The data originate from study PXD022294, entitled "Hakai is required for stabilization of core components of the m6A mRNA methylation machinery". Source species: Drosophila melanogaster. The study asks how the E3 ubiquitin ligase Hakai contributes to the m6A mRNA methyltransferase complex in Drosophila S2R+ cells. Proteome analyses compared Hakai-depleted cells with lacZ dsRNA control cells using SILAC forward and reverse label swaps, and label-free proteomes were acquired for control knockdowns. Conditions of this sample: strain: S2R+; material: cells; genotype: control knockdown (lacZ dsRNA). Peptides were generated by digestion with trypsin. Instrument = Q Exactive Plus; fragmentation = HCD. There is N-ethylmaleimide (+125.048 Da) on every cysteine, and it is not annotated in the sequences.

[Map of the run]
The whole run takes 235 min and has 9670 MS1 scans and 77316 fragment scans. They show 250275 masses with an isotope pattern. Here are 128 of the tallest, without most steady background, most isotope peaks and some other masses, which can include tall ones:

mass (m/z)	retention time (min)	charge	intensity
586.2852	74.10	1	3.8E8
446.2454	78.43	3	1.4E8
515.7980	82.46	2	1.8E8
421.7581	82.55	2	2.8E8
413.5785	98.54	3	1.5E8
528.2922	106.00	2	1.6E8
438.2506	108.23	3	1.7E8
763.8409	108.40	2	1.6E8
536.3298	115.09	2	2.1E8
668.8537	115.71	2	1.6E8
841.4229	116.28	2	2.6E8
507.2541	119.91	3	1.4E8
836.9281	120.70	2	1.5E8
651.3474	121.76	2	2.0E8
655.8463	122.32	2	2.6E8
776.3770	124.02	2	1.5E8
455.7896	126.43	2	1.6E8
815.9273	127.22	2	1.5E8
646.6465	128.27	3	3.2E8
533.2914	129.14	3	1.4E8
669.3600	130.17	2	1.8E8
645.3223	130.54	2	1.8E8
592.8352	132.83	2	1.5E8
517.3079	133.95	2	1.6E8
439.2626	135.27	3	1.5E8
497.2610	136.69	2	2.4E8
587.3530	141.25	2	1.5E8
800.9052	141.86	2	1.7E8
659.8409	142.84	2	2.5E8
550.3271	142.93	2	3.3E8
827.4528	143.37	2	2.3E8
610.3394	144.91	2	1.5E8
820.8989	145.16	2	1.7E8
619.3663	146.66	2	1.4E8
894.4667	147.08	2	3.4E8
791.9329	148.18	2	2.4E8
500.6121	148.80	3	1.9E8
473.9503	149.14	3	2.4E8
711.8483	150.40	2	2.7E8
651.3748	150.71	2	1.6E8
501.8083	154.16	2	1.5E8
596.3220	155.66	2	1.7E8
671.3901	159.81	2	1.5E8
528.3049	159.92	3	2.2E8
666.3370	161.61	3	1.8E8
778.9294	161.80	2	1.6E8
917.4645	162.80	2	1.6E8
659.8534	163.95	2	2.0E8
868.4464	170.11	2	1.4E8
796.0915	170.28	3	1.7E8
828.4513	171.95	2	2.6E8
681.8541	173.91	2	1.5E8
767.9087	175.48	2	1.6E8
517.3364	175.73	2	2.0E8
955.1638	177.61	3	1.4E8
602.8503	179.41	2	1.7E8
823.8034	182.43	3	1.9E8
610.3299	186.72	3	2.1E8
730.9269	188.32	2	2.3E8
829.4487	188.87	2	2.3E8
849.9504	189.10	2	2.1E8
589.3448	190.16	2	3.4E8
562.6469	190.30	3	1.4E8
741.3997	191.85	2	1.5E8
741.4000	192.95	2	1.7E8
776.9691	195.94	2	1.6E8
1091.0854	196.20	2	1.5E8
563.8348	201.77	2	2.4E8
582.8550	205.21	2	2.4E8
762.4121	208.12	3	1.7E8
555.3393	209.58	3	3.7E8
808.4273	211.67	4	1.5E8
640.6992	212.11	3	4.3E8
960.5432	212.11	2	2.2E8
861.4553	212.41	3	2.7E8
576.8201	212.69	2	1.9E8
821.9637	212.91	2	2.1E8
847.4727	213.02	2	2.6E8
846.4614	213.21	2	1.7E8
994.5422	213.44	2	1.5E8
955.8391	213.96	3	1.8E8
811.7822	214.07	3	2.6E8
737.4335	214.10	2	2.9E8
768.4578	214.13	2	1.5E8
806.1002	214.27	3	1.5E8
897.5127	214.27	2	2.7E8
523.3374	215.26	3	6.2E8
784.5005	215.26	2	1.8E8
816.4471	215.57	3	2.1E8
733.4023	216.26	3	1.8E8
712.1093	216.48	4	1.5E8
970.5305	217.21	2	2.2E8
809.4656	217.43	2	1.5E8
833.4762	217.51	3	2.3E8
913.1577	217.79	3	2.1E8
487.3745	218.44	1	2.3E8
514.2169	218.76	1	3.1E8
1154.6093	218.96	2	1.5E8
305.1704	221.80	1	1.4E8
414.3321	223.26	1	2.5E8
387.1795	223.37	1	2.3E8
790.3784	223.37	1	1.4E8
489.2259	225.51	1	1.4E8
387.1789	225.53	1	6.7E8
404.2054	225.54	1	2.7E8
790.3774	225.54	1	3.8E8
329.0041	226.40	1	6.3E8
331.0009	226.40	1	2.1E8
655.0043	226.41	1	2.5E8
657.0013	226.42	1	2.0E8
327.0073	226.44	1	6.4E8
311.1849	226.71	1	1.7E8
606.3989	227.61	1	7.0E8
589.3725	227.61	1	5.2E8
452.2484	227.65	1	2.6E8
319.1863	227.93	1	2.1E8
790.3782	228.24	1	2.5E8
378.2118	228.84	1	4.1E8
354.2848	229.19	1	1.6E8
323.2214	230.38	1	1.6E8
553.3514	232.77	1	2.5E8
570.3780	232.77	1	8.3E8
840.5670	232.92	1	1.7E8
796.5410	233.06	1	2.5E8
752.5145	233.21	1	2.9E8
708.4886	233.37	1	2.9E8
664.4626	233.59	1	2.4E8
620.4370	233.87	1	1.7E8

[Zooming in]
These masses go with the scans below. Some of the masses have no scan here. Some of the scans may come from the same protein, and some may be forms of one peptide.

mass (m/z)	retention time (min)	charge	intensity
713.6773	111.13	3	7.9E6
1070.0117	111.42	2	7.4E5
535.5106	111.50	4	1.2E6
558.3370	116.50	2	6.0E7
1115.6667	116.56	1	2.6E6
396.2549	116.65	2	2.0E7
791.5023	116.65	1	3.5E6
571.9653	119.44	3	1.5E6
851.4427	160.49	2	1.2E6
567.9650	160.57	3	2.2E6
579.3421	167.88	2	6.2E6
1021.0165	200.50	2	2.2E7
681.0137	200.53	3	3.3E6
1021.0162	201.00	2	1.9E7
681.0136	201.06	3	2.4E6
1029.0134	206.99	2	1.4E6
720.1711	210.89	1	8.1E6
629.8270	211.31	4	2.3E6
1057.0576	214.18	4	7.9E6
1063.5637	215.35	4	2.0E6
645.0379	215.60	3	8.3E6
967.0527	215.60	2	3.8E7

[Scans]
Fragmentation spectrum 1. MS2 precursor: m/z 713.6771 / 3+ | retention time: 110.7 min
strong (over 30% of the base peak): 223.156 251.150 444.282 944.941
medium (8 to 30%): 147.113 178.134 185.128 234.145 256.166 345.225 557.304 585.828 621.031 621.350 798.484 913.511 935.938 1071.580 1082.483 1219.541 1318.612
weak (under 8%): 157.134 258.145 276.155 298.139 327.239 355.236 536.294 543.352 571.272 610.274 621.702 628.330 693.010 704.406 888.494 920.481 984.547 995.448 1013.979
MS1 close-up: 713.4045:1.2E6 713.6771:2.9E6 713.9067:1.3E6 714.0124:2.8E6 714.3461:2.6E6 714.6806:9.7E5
Marked peaks: 147.113 -> y(1), 276.155 -> y(2), 995.448 -> y(8), 1082.483 -> y(9), 1219.541 -> y(10), 610.274 -> y(10) 2+, 1318.612 -> y(11), 944.941 -> y(17) 2+, 251.150 -> b(2), 920.481 -> b(9), 258.145 -> y(2)-H2O, 935.938 -> y(17)-H2O 2+, 223.156 -> a(2), 298.139 -> internal PAE, 571.272 -> internal PAESSV
Likeliest peptide: HLPAESSVVHSYAACSVEK
Match probability: 90%
Protein: Exportin-2 (Cse1, Q9XZU1)

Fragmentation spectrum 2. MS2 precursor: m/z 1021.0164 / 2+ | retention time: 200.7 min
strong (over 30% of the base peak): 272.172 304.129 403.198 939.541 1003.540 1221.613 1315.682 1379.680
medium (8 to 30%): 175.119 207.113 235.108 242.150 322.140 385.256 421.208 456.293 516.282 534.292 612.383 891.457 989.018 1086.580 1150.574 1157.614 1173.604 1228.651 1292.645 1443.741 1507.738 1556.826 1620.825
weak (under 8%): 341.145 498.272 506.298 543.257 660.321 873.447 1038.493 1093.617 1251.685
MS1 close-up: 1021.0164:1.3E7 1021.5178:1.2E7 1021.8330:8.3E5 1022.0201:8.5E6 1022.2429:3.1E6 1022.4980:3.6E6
Marked peaks: 175.119 -> y(1), 272.172 -> y(2), 385.256 -> y(3), 456.293 -> y(4), 612.383 -> y(6), 1003.540 -> y(9), 1150.574 -> y(10), 1221.613 -> y(11), 1292.645 -> y(12), 1379.680 -> y(13), 1507.738 -> y(14), 1620.825 -> y(15), 235.108 -> b(2), 322.140 -> b(3), 421.208 -> b(4), 534.292 -> b(5), 891.457 -> b(9), 1038.493 -> b(10), 939.541 -> y(9)-CH4SO, 1086.580 -> y(10)-CH4SO, 1157.614 -> y(11)-CH4SO, 1228.651 -> y(12)-CH4SO, 1315.682 -> y(13)-CH4SO, 1443.741 -> y(14)-CH4SO, 1556.826 -> y(15)-CH4SO, 304.129 -> b(3)-H2O, 403.198 -> b(4)-H2O, 516.282 -> b(5)-H2O, 873.447 -> b(9)-H2O, 207.113 -> a(2), 506.298 -> a(5), 989.018 -> prec-CH4SO 2+, 242.150 -> internal LQ
Likeliest peptide: SFSVLQSAAM[Oxidation]PFM[Oxidation]GVALPR
Match probability: 99%
Protein: Exportin-2 (Cse1, Q9XZU1)

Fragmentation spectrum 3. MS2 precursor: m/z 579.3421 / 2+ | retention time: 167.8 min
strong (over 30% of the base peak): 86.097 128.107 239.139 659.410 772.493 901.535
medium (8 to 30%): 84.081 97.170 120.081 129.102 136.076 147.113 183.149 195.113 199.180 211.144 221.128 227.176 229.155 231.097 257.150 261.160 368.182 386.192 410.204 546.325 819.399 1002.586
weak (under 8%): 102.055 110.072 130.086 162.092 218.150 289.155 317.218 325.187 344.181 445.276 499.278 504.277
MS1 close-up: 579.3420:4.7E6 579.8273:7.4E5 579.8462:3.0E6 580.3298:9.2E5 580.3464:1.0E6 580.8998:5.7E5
Marked peaks: 147.113 -> y(1), 218.150 -> y(2), 317.218 -> y(3), 445.276 -> y(4), 546.325 -> y(5), 659.410 -> y(6), 772.493 -> y(7), 901.535 -> y(8), 1002.586 -> y(9), 257.150 -> b(2), 386.192 -> b(3), 499.278 -> b(4), 129.102 -> y(1)-H2O, 130.086 -> y(1)-NH3, 239.139 -> b(2)-H2O, 368.182 -> b(3)-H2O, 128.107 -> a(1), 229.155 -> a(2), 199.180 -> internal IL-CO, 227.176 -> internal IL, 231.097 -> internal TE, 344.181 -> internal TEI, 84.081 -> K-NH3 immonium, 86.097 -> L/I immonium, 102.055 -> E immonium
Likeliest peptide: [Acetyl]-LTEILTQVAK
Match probability: 85%
Protein: Exportin-2 (Cse1, Q9XZU1)

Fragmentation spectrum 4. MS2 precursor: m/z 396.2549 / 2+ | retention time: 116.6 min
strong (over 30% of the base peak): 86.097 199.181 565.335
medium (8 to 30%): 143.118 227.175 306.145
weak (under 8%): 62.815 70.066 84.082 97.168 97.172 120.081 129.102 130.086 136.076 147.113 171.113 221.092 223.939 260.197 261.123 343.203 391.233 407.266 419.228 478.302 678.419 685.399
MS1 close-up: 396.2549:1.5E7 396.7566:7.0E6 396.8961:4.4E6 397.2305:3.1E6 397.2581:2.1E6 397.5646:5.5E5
Marked peaks: 147.113 -> y(1), 260.197 -> y(2), 407.266 -> y(3), 478.302 -> y(4), 565.335 -> y(5), 678.419 -> y(6), 227.175 -> b(2), 129.102 -> y(1)-H2O, 130.086 -> y(1)-NH3, 199.181 -> a(2), 306.145 -> internal SAF, 419.228 -> internal ISAF, 84.082 -> K-NH3 immonium, 86.097 -> L/I immonium, 120.081 -> F immonium
Likeliest peptide: LISAFIK
Match probability: 99%
Protein: Exportin-2 (Cse1, Q9XZU1)

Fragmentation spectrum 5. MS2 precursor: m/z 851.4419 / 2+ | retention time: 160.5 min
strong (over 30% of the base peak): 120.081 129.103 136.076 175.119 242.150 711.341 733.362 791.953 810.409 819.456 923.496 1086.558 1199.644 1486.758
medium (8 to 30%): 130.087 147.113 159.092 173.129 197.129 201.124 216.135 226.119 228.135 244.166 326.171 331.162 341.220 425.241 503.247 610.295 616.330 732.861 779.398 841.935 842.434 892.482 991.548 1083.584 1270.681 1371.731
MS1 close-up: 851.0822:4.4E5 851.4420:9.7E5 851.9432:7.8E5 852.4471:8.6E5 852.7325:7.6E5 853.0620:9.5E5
Marked peaks: 175.119 -> y(1), 610.295 -> y(5), 711.341 -> y(6), 810.409 -> y(7), 923.496 -> y(8), 1086.558 -> y(9), 1199.644 -> y(10), 1270.681 -> y(11), 1371.731 -> y(12), 1486.758 -> y(13), 216.135 -> b(2), 331.162 -> b(3), 503.247 -> b(5), 616.330 -> b(6), 779.398 -> b(7), 892.482 -> b(8), 991.548 -> b(9), 842.434 -> prec-H2O 2+, 173.129 -> internal VT-CO, 201.124 -> internal VT, 136.076 -> Y immonium, 159.092 -> W immonium
Likeliest peptide: SKDTAIYLVTSW[Trp->Kynurenin]ASR
Match probability: 85%
Protein: Exportin-2 (Cse1, Q9XZU1)

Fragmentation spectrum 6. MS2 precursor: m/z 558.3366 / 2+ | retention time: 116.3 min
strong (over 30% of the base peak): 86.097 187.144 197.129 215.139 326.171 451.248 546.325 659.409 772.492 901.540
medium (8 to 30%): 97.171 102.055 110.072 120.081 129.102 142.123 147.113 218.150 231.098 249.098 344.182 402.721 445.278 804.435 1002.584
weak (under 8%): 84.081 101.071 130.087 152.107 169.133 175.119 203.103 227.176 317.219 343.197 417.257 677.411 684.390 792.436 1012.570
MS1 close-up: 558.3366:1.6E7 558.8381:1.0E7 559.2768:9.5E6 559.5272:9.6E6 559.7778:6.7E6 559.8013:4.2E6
Against scan 3, the neutral mass is about 42.01 Da lighter. Shared peaks include scan 3's y(2), y(3), y(4), y(5), y(6), y(7), y(8) and y(9). Moved by the same mass: scan 3's b(2) to 215.139, b(3) to 344.182.
Marked peaks: 147.113 -> y(1), 218.150 -> y(2), 317.219 -> y(3), 445.278 -> y(4), 546.325 -> y(5), 659.409 -> y(6), 772.492 -> y(7), 901.540 -> y(8), 1002.584 -> y(9), 215.139 -> b(2), 344.182 -> b(3), 129.102 -> y(1)-H2O, 130.087 -> y(1)-NH3, 197.129 -> b(2)-H2O, 326.171 -> b(3)-H2O, 187.144 -> a(2), 203.103 -> internal TE-CO, 227.176 -> internal IL, 231.098 -> internal TE, 343.197 -> internal LTQ, 84.081 -> K-NH3 immonium, 86.097 -> L/I immonium, 101.071 -> Q immonium, 102.055 -> E immonium
Likeliest peptide: LTEILTQVAK
Match probability: 99%
Protein: Exportin-2 (Cse1, Q9XZU1)

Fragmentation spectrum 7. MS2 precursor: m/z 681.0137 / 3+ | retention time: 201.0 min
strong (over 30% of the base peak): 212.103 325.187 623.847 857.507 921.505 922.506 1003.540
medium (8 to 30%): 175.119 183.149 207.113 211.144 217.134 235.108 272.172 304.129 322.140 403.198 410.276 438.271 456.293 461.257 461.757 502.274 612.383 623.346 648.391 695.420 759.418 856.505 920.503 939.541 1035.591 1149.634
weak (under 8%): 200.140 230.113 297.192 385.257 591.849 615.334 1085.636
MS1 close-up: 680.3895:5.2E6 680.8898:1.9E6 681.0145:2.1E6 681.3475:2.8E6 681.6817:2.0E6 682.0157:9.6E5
The same neutral mass as scan 2, in a different charge state and at about the same time. The peaks in common include that scan's b(2), b(3), y(1), y(2), y(3), y(4), y(6) and y(9).
Marked peaks: 175.119 -> y(1), 272.172 -> y(2), 385.257 -> y(3), 456.293 -> y(4), 612.383 -> y(6), 759.418 -> y(7), 1003.540 -> y(9), 502.274 -> y(9) 2+, 235.108 -> b(2), 322.140 -> b(3), 695.420 -> y(7)-CH4SO, 939.541 -> y(9)-CH4SO, 304.129 -> b(3)-H2O, 403.198 -> b(4)-H2O, 207.113 -> a(2), 212.103 -> internal SAA-H2O, 230.113 -> internal SAA
Likeliest peptide: SFSVLQSAAM[Oxidation]PFM[Oxidation]GVALPR
Match probability: 99%
Protein: Exportin-2 (Cse1, Q9XZU1)

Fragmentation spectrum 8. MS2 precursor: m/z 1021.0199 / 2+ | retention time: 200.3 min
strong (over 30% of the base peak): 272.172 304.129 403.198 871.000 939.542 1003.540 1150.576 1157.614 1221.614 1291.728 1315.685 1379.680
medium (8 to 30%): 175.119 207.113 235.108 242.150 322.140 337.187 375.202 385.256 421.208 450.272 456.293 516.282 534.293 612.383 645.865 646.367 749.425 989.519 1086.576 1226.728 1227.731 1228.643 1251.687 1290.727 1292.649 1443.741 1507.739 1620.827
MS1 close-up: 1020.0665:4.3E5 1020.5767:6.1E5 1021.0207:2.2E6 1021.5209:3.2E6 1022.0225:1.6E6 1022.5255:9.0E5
The same neutral mass as scan 7, at another charge. The peaks in common include that scan's b(2), b(3), y(1), y(2), y(3), y(4), y(6) and y(9).
Marked peaks: 175.119 -> y(1), 272.172 -> y(2), 385.256 -> y(3), 456.293 -> y(4), 612.383 -> y(6), 1003.540 -> y(9), 1150.576 -> y(10), 1221.614 -> y(11), 1292.649 -> y(12), 1379.680 -> y(13), 1507.739 -> y(14), 1620.827 -> y(15), 235.108 -> b(2), 322.140 -> b(3), 421.208 -> b(4), 534.293 -> b(5), 939.542 -> y(9)-CH4SO, 1086.576 -> y(10)-CH4SO, 1157.614 -> y(11)-CH4SO, 1315.685 -> y(13)-CH4SO, 1443.741 -> y(14)-CH4SO, 304.129 -> b(3)-H2O, 403.198 -> b(4)-H2O, 516.282 -> b(5)-H2O, 207.113 -> a(2), 242.150 -> internal LQ
Likeliest peptide: SFSVLQSAAM[Oxidation]PFM[Oxidation]GVALPR
Match probability: 99%
Protein: Exportin-2 (Cse1, Q9XZU1)

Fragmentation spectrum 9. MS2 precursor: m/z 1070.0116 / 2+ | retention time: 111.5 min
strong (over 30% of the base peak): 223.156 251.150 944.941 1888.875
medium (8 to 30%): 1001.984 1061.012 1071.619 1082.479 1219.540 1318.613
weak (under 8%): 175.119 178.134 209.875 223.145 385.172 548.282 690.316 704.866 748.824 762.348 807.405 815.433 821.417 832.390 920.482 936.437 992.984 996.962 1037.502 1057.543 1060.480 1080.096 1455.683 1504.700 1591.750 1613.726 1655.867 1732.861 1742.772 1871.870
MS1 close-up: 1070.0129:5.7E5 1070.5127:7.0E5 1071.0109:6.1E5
Same neutral mass as scan 1, at another charge. Recurring here: scan 1's b(2), b(9), y(9), y(10), y(11) and y(17) 2+.
Marked peaks: 690.316 -> y(5), 832.390 -> y(7), 1082.479 -> y(9), 1219.540 -> y(10), 1318.613 -> y(11), 1504.700 -> y(13), 1591.750 -> y(14), 1888.875 -> y(17), 944.941 -> y(17) 2+, 251.150 -> b(2), 548.282 -> b(5), 821.417 -> b(8), 920.482 -> b(9), 1057.543 -> b(10), 996.962 -> b(18) 2+, 1871.870 -> y(17)-NH3, 936.437 -> y(17)-NH3 2+, 223.156 -> a(2), 1061.012 -> prec-H2O 2+, 385.172 -> internal PAES
Likeliest peptide: HLPAESSVVHSYAACSVEK
Match probability: 99%
Protein: Exportin-2 (Cse1, Q9XZU1)

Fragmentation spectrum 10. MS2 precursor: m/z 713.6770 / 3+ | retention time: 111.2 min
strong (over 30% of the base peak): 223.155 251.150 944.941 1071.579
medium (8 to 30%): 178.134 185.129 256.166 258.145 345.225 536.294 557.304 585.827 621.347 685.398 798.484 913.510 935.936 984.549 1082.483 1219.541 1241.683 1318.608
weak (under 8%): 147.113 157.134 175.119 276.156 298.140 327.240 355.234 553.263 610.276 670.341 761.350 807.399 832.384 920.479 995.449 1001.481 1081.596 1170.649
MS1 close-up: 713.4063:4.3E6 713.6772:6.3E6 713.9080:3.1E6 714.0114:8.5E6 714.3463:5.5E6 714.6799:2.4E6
Same precursor as scan 1 and at about the same time. Recurring here: that scan's y(1), y(2), y(8), y(9), y(10), y(10) 2+, y(11) and y(17) 2+.
Marked peaks: 147.113 -> y(1), 276.156 -> y(2), 761.350 -> y(6), 832.384 -> y(7), 995.449 -> y(8), 1082.483 -> y(9), 1219.541 -> y(10), 610.276 -> y(10) 2+, 1318.608 -> y(11), 944.941 -> y(17) 2+, 1001.481 -> y(18) 2+, 251.150 -> b(2), 920.479 -> b(9), 258.145 -> y(2)-H2O, 935.936 -> y(17)-H2O 2+, 223.155 -> a(2), 298.140 -> internal PAE
Likeliest peptide: HLPAESSVVHSYAACSVEK
Match probability: 99%
Protein: Exportin-2 (Cse1, Q9XZU1)

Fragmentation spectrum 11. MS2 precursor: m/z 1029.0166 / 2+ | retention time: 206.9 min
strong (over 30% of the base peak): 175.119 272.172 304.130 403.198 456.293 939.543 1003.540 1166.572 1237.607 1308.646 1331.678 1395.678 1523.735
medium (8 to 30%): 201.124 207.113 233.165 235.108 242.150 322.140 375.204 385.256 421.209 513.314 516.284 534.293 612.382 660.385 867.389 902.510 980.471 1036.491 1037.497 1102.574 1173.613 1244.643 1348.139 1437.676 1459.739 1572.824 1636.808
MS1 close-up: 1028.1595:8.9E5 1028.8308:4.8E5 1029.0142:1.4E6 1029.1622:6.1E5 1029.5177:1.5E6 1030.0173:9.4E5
Against scan 8, the neutral mass is about 15.99 Da heavier. Shared peaks include scan 8's b(4), b(5), y(1), y(2), y(3), y(4), y(6) and y(9). Moved by the same mass: that scan's y(10) to 1166.572, y(11) to 1237.607, y(12) to 1308.646, y(13) to 1395.678, y(14) to 1523.735.
Marked peaks: 175.119 -> y(1), 272.172 -> y(2), 385.256 -> y(3), 456.293 -> y(4), 612.382 -> y(6), 1003.540 -> y(9), 1166.572 -> y(10), 1237.607 -> y(11), 1308.646 -> y(12), 1395.678 -> y(13), 1523.735 -> y(14), 1636.808 -> y(15), 235.108 -> b(2), 322.140 -> b(3), 421.209 -> b(4), 534.293 -> b(5), 939.543 -> y(9)-CH4SO, 1102.574 -> y(10)-CH4SO, 1173.613 -> y(11)-CH4SO, 1244.643 -> y(12)-CH4SO, 1331.678 -> y(13)-CH4SO, 1459.739 -> y(14)-CH4SO, 1572.824 -> y(15)-CH4SO, 304.130 -> b(3)-H2O, 403.198 -> b(4)-H2O, 516.284 -> b(5)-H2O, 207.113 -> a(2), 242.150 -> internal LQ
Likeliest peptide: SFSVLQSAAM[Dioxidation]PFM[Oxidation]GVALPR
Match probability: 90%
Protein: Exportin-2 (Cse1, Q9XZU1)

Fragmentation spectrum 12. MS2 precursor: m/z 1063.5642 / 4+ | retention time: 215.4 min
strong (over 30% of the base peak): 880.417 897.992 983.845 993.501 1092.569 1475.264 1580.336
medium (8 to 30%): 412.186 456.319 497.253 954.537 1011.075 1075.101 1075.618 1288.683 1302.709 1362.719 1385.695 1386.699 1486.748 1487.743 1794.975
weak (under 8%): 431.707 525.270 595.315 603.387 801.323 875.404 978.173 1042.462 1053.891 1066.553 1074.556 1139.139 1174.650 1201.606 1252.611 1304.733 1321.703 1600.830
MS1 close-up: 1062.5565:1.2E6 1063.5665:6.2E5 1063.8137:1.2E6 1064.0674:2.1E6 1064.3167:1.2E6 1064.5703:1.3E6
Marked peaks: 456.319 -> y(4), 603.387 -> y(5), 1794.975 -> y(15), 897.992 -> y(15) 2+, 954.537 -> y(16) 2+, 1011.075 -> y(17) 2+, 1075.101 -> y(18) 2+, 1139.139 -> y(19) 2+, 1174.650 -> y(20) 2+, 1288.683 -> y(21) 2+, 1475.264 -> y(24) 2+, 983.845 -> y(24) 3+, 1580.336 -> y(26) 2+, 1053.891 -> y(26) 3+, 880.417 -> b(8), 993.501 -> b(9), 497.253 -> b(9) 2+, 1092.569 -> b(10), 595.315 -> b(11) 2+, 1302.709 -> b(12), 431.707 -> b(8)-H2O 2+, 1074.556 -> b(10)-H2O, 801.323 -> internal PEFCAQ
Likeliest peptide: [Delta:H(2)C(2)]-HGITQTSELVPLPEFCAQQIIPELERPNINEFPVLK
Match probability: 30%
Protein: Exportin-2 (Cse1, Q9XZU1), if the peptide is right

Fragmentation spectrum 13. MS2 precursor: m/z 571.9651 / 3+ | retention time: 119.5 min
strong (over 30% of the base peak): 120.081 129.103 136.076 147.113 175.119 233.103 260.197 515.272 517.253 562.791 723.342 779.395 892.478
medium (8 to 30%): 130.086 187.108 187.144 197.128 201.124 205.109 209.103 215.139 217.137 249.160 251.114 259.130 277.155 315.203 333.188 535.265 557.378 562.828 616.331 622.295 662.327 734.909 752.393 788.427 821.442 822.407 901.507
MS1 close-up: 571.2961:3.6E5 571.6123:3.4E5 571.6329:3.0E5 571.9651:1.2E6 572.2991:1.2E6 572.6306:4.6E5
Relative to scan 5, this peptide measures about 12.00 Da heavier. Recurring here: scan 5's b(6), b(7), b(8) and y(1). Moved by the same mass: scan 5's y(5) to 622.295, y(6) to 723.342, y(7) to 822.407.
Marked peaks: 175.119 -> y(1), 333.188 -> y(3), 535.265 -> y(4), 622.295 -> y(5), 723.342 -> y(6), 822.407 -> y(7), 616.331 -> b(6), 779.395 -> b(7), 892.478 -> b(8), 517.253 -> y(4)-H2O, 259.130 -> y(4)-H2O 2+, 201.124 -> internal VT, 249.160 -> internal IY-CO, 277.155 -> internal IY, 136.076 -> Y immonium
Likeliest peptide: SKDTAIYLVTSW[Oxidation]ASR
Match probability: 90%
Protein: Exportin-2 (Cse1, Q9XZU1)

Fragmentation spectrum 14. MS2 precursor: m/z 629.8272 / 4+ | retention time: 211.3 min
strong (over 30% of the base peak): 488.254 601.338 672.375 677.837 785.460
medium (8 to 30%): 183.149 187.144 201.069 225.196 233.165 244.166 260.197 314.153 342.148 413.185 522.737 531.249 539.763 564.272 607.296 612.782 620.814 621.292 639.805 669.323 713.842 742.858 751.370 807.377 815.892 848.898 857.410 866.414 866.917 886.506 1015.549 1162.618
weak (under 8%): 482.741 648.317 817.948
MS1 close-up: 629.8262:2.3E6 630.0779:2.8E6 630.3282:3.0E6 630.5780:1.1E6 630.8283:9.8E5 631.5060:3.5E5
Marked peaks: 260.197 -> y(2), 488.254 -> y(3), 601.338 -> y(4), 672.375 -> y(5), 785.460 -> y(6), 886.506 -> y(7), 1015.549 -> y(8), 1162.618 -> y(9), 539.763 -> b(9) 2+, 621.292 -> b(10) 2+, 677.837 -> b(11) 2+, 751.370 -> b(12) 2+, 815.892 -> b(13) 2+, 866.414 -> b(14) 2+, 531.249 -> b(9)-NH3 2+, 612.782 -> b(10)-NH3 2+, 669.323 -> b(11)-NH3 2+, 742.858 -> b(12)-NH3 2+, 807.377 -> b(13)-NH3 2+, 857.410 -> b(14)-H2O 2+, 314.153 -> internal LC-CO, 342.148 -> internal LC, 413.185 -> internal ALC, 866.917 -> b(14) 2+ M+1
Likeliest peptide: NPSRPQFNHYLFETLALCIK
Match probability: 98%
Protein: Exportin-2 (Cse1, Q9XZU1)

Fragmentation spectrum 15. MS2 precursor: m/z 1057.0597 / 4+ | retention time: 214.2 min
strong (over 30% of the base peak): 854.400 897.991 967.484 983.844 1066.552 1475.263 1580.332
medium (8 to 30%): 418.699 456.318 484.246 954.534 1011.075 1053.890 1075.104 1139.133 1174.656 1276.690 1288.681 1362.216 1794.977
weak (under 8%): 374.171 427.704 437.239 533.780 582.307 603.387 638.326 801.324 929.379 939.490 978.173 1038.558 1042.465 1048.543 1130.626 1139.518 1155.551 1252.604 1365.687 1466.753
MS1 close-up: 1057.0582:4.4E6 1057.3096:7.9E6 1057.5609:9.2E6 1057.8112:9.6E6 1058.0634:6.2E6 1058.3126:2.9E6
Marked peaks: 456.318 -> y(4), 603.387 -> y(5), 1794.977 -> y(15), 897.991 -> y(15) 2+, 954.534 -> y(16) 2+, 1011.075 -> y(17) 2+, 1075.104 -> y(18) 2+, 1139.133 -> y(19) 2+, 1174.656 -> y(20) 2+, 1288.681 -> y(21) 2+, 1362.216 -> y(22) 2+, 1475.263 -> y(24) 2+, 983.844 -> y(24) 3+, 1580.332 -> y(26) 2+, 1053.890 -> y(26) 3+, 638.326 -> b(6), 854.400 -> b(8), 427.704 -> b(8) 2+, 967.484 -> b(9), 484.246 -> b(9) 2+, 1066.552 -> b(10), 533.780 -> b(10) 2+, 582.307 -> b(11) 2+, 1276.690 -> b(12), 1130.626 -> y(19)-NH3 2+, 1466.753 -> y(24)-NH3 2+, 418.699 -> b(8)-H2O 2+, 1048.543 -> b(10)-H2O, 939.490 -> a(9), 1038.558 -> a(10), 374.171 -> internal PEF, 437.239 -> internal PLPE, 801.324 -> internal PEFCAQ
Likeliest peptide: HGITQTSELVPLPEFCAQQIIPELERPNINEFPVLK
Match probability: 90%
Protein: Exportin-2 (Cse1, Q9XZU1)

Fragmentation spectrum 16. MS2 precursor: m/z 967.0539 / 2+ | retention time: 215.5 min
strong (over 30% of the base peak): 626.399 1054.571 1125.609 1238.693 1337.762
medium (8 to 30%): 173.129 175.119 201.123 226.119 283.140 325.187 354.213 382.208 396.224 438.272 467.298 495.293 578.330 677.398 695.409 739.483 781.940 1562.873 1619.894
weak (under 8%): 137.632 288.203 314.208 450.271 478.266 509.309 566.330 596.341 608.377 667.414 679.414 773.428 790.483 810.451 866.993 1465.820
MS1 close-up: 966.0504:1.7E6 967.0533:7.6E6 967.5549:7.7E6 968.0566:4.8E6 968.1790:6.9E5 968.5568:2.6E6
Marked peaks: 175.119 -> y(1), 288.203 -> y(2), 626.399 -> y(5), 739.483 -> y(6), 1054.571 -> y(8), 1125.609 -> y(9), 1238.693 -> y(10), 1337.762 -> y(11), 1465.820 -> y(12), 1562.873 -> y(13), 781.940 -> y(13) 2+, 1619.894 -> y(14), 810.451 -> y(14) 2+, 866.993 -> y(15) 2+, 201.123 -> b(2), 314.208 -> b(3), 596.341 -> b(6), 695.409 -> b(7), 773.428 -> y(13)-NH3 2+, 450.271 -> b(5)-H2O, 578.330 -> b(6)-H2O, 677.398 -> b(7)-H2O, 790.483 -> b(8)-H2O, 173.129 -> a(2), 667.414 -> a(7), 226.119 -> internal PQ, 283.140 -> internal GPQ, 325.187 -> internal PQV, 382.208 -> internal GPQV, 396.224 -> internal LGPQ, 438.272 -> internal PQVL, 509.309 -> internal PQVLA
Likeliest peptide: SILGPQVLASCLPQLIR
Match probability: 99%
Protein: Exportin-2 (Cse1, Q9XZU1)

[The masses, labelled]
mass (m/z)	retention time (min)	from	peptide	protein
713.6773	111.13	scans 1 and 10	HLPAESSVVHSYAACSVEK	Cse1
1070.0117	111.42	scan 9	HLPAESSVVHSYAACSVEK	Cse1
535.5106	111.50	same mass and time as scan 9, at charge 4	HLPAESSVVHSYAACSVEK	Cse1
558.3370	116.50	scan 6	LTEILTQVAK	Cse1
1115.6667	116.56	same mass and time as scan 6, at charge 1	LTEILTQVAK	Cse1
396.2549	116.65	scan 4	LISAFIK	Cse1
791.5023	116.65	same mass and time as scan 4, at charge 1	LISAFIK	Cse1
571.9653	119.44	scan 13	SKDTAIYLVTSW[Oxidation]ASR	Cse1
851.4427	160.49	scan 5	SKDTAIYLVTSW[Trp->Kynurenin]ASR	Cse1
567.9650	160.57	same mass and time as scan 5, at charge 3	SKDTAIYLVTSW[Trp->Kynurenin]ASR	Cse1
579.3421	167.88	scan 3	[Acetyl]-LTEILTQVAK	Cse1
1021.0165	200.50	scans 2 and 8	SFSVLQSAAM[Oxidation]PFM[Oxidation]GVALPR	Cse1
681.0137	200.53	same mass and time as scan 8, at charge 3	SFSVLQSAAM[Oxidation]PFM[Oxidation]GVALPR	Cse1
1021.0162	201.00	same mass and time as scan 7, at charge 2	SFSVLQSAAM[Oxidation]PFM[Oxidation]GVALPR	Cse1
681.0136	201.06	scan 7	SFSVLQSAAM[Oxidation]PFM[Oxidation]GVALPR	Cse1
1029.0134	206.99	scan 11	SFSVLQSAAM[Dioxidation]PFM[Oxidation]GVALPR	Cse1
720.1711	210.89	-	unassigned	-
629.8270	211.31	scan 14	NPSRPQFNHYLFETLALCIK	Cse1
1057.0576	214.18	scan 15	HGITQTSELVPLPEFCAQQIIPELERPNINEFPVLK	Cse1
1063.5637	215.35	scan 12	[Delta:H(2)C(2)]-HGITQTSELVPLPEFCAQQIIPELERPNINEFPVLK (only a guess)	Cse1, if the peptide is right
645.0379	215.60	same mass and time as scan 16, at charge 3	SILGPQVLASCLPQLIR	Cse1
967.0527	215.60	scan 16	SILGPQVLASCLPQLIR	Cse1

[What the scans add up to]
- Scans 1, 2, 3, 4, 5, 6, 7, 8, 9, 10, 11, 13, 14, 15 and 16: 8 peptides of Exportin-2 (Cse1, Q9XZU1). These scans cover residues 429-443, 449-484, 496-531, 582-630 and 712-718 of its 975 residues. Scan 12 may belong here too.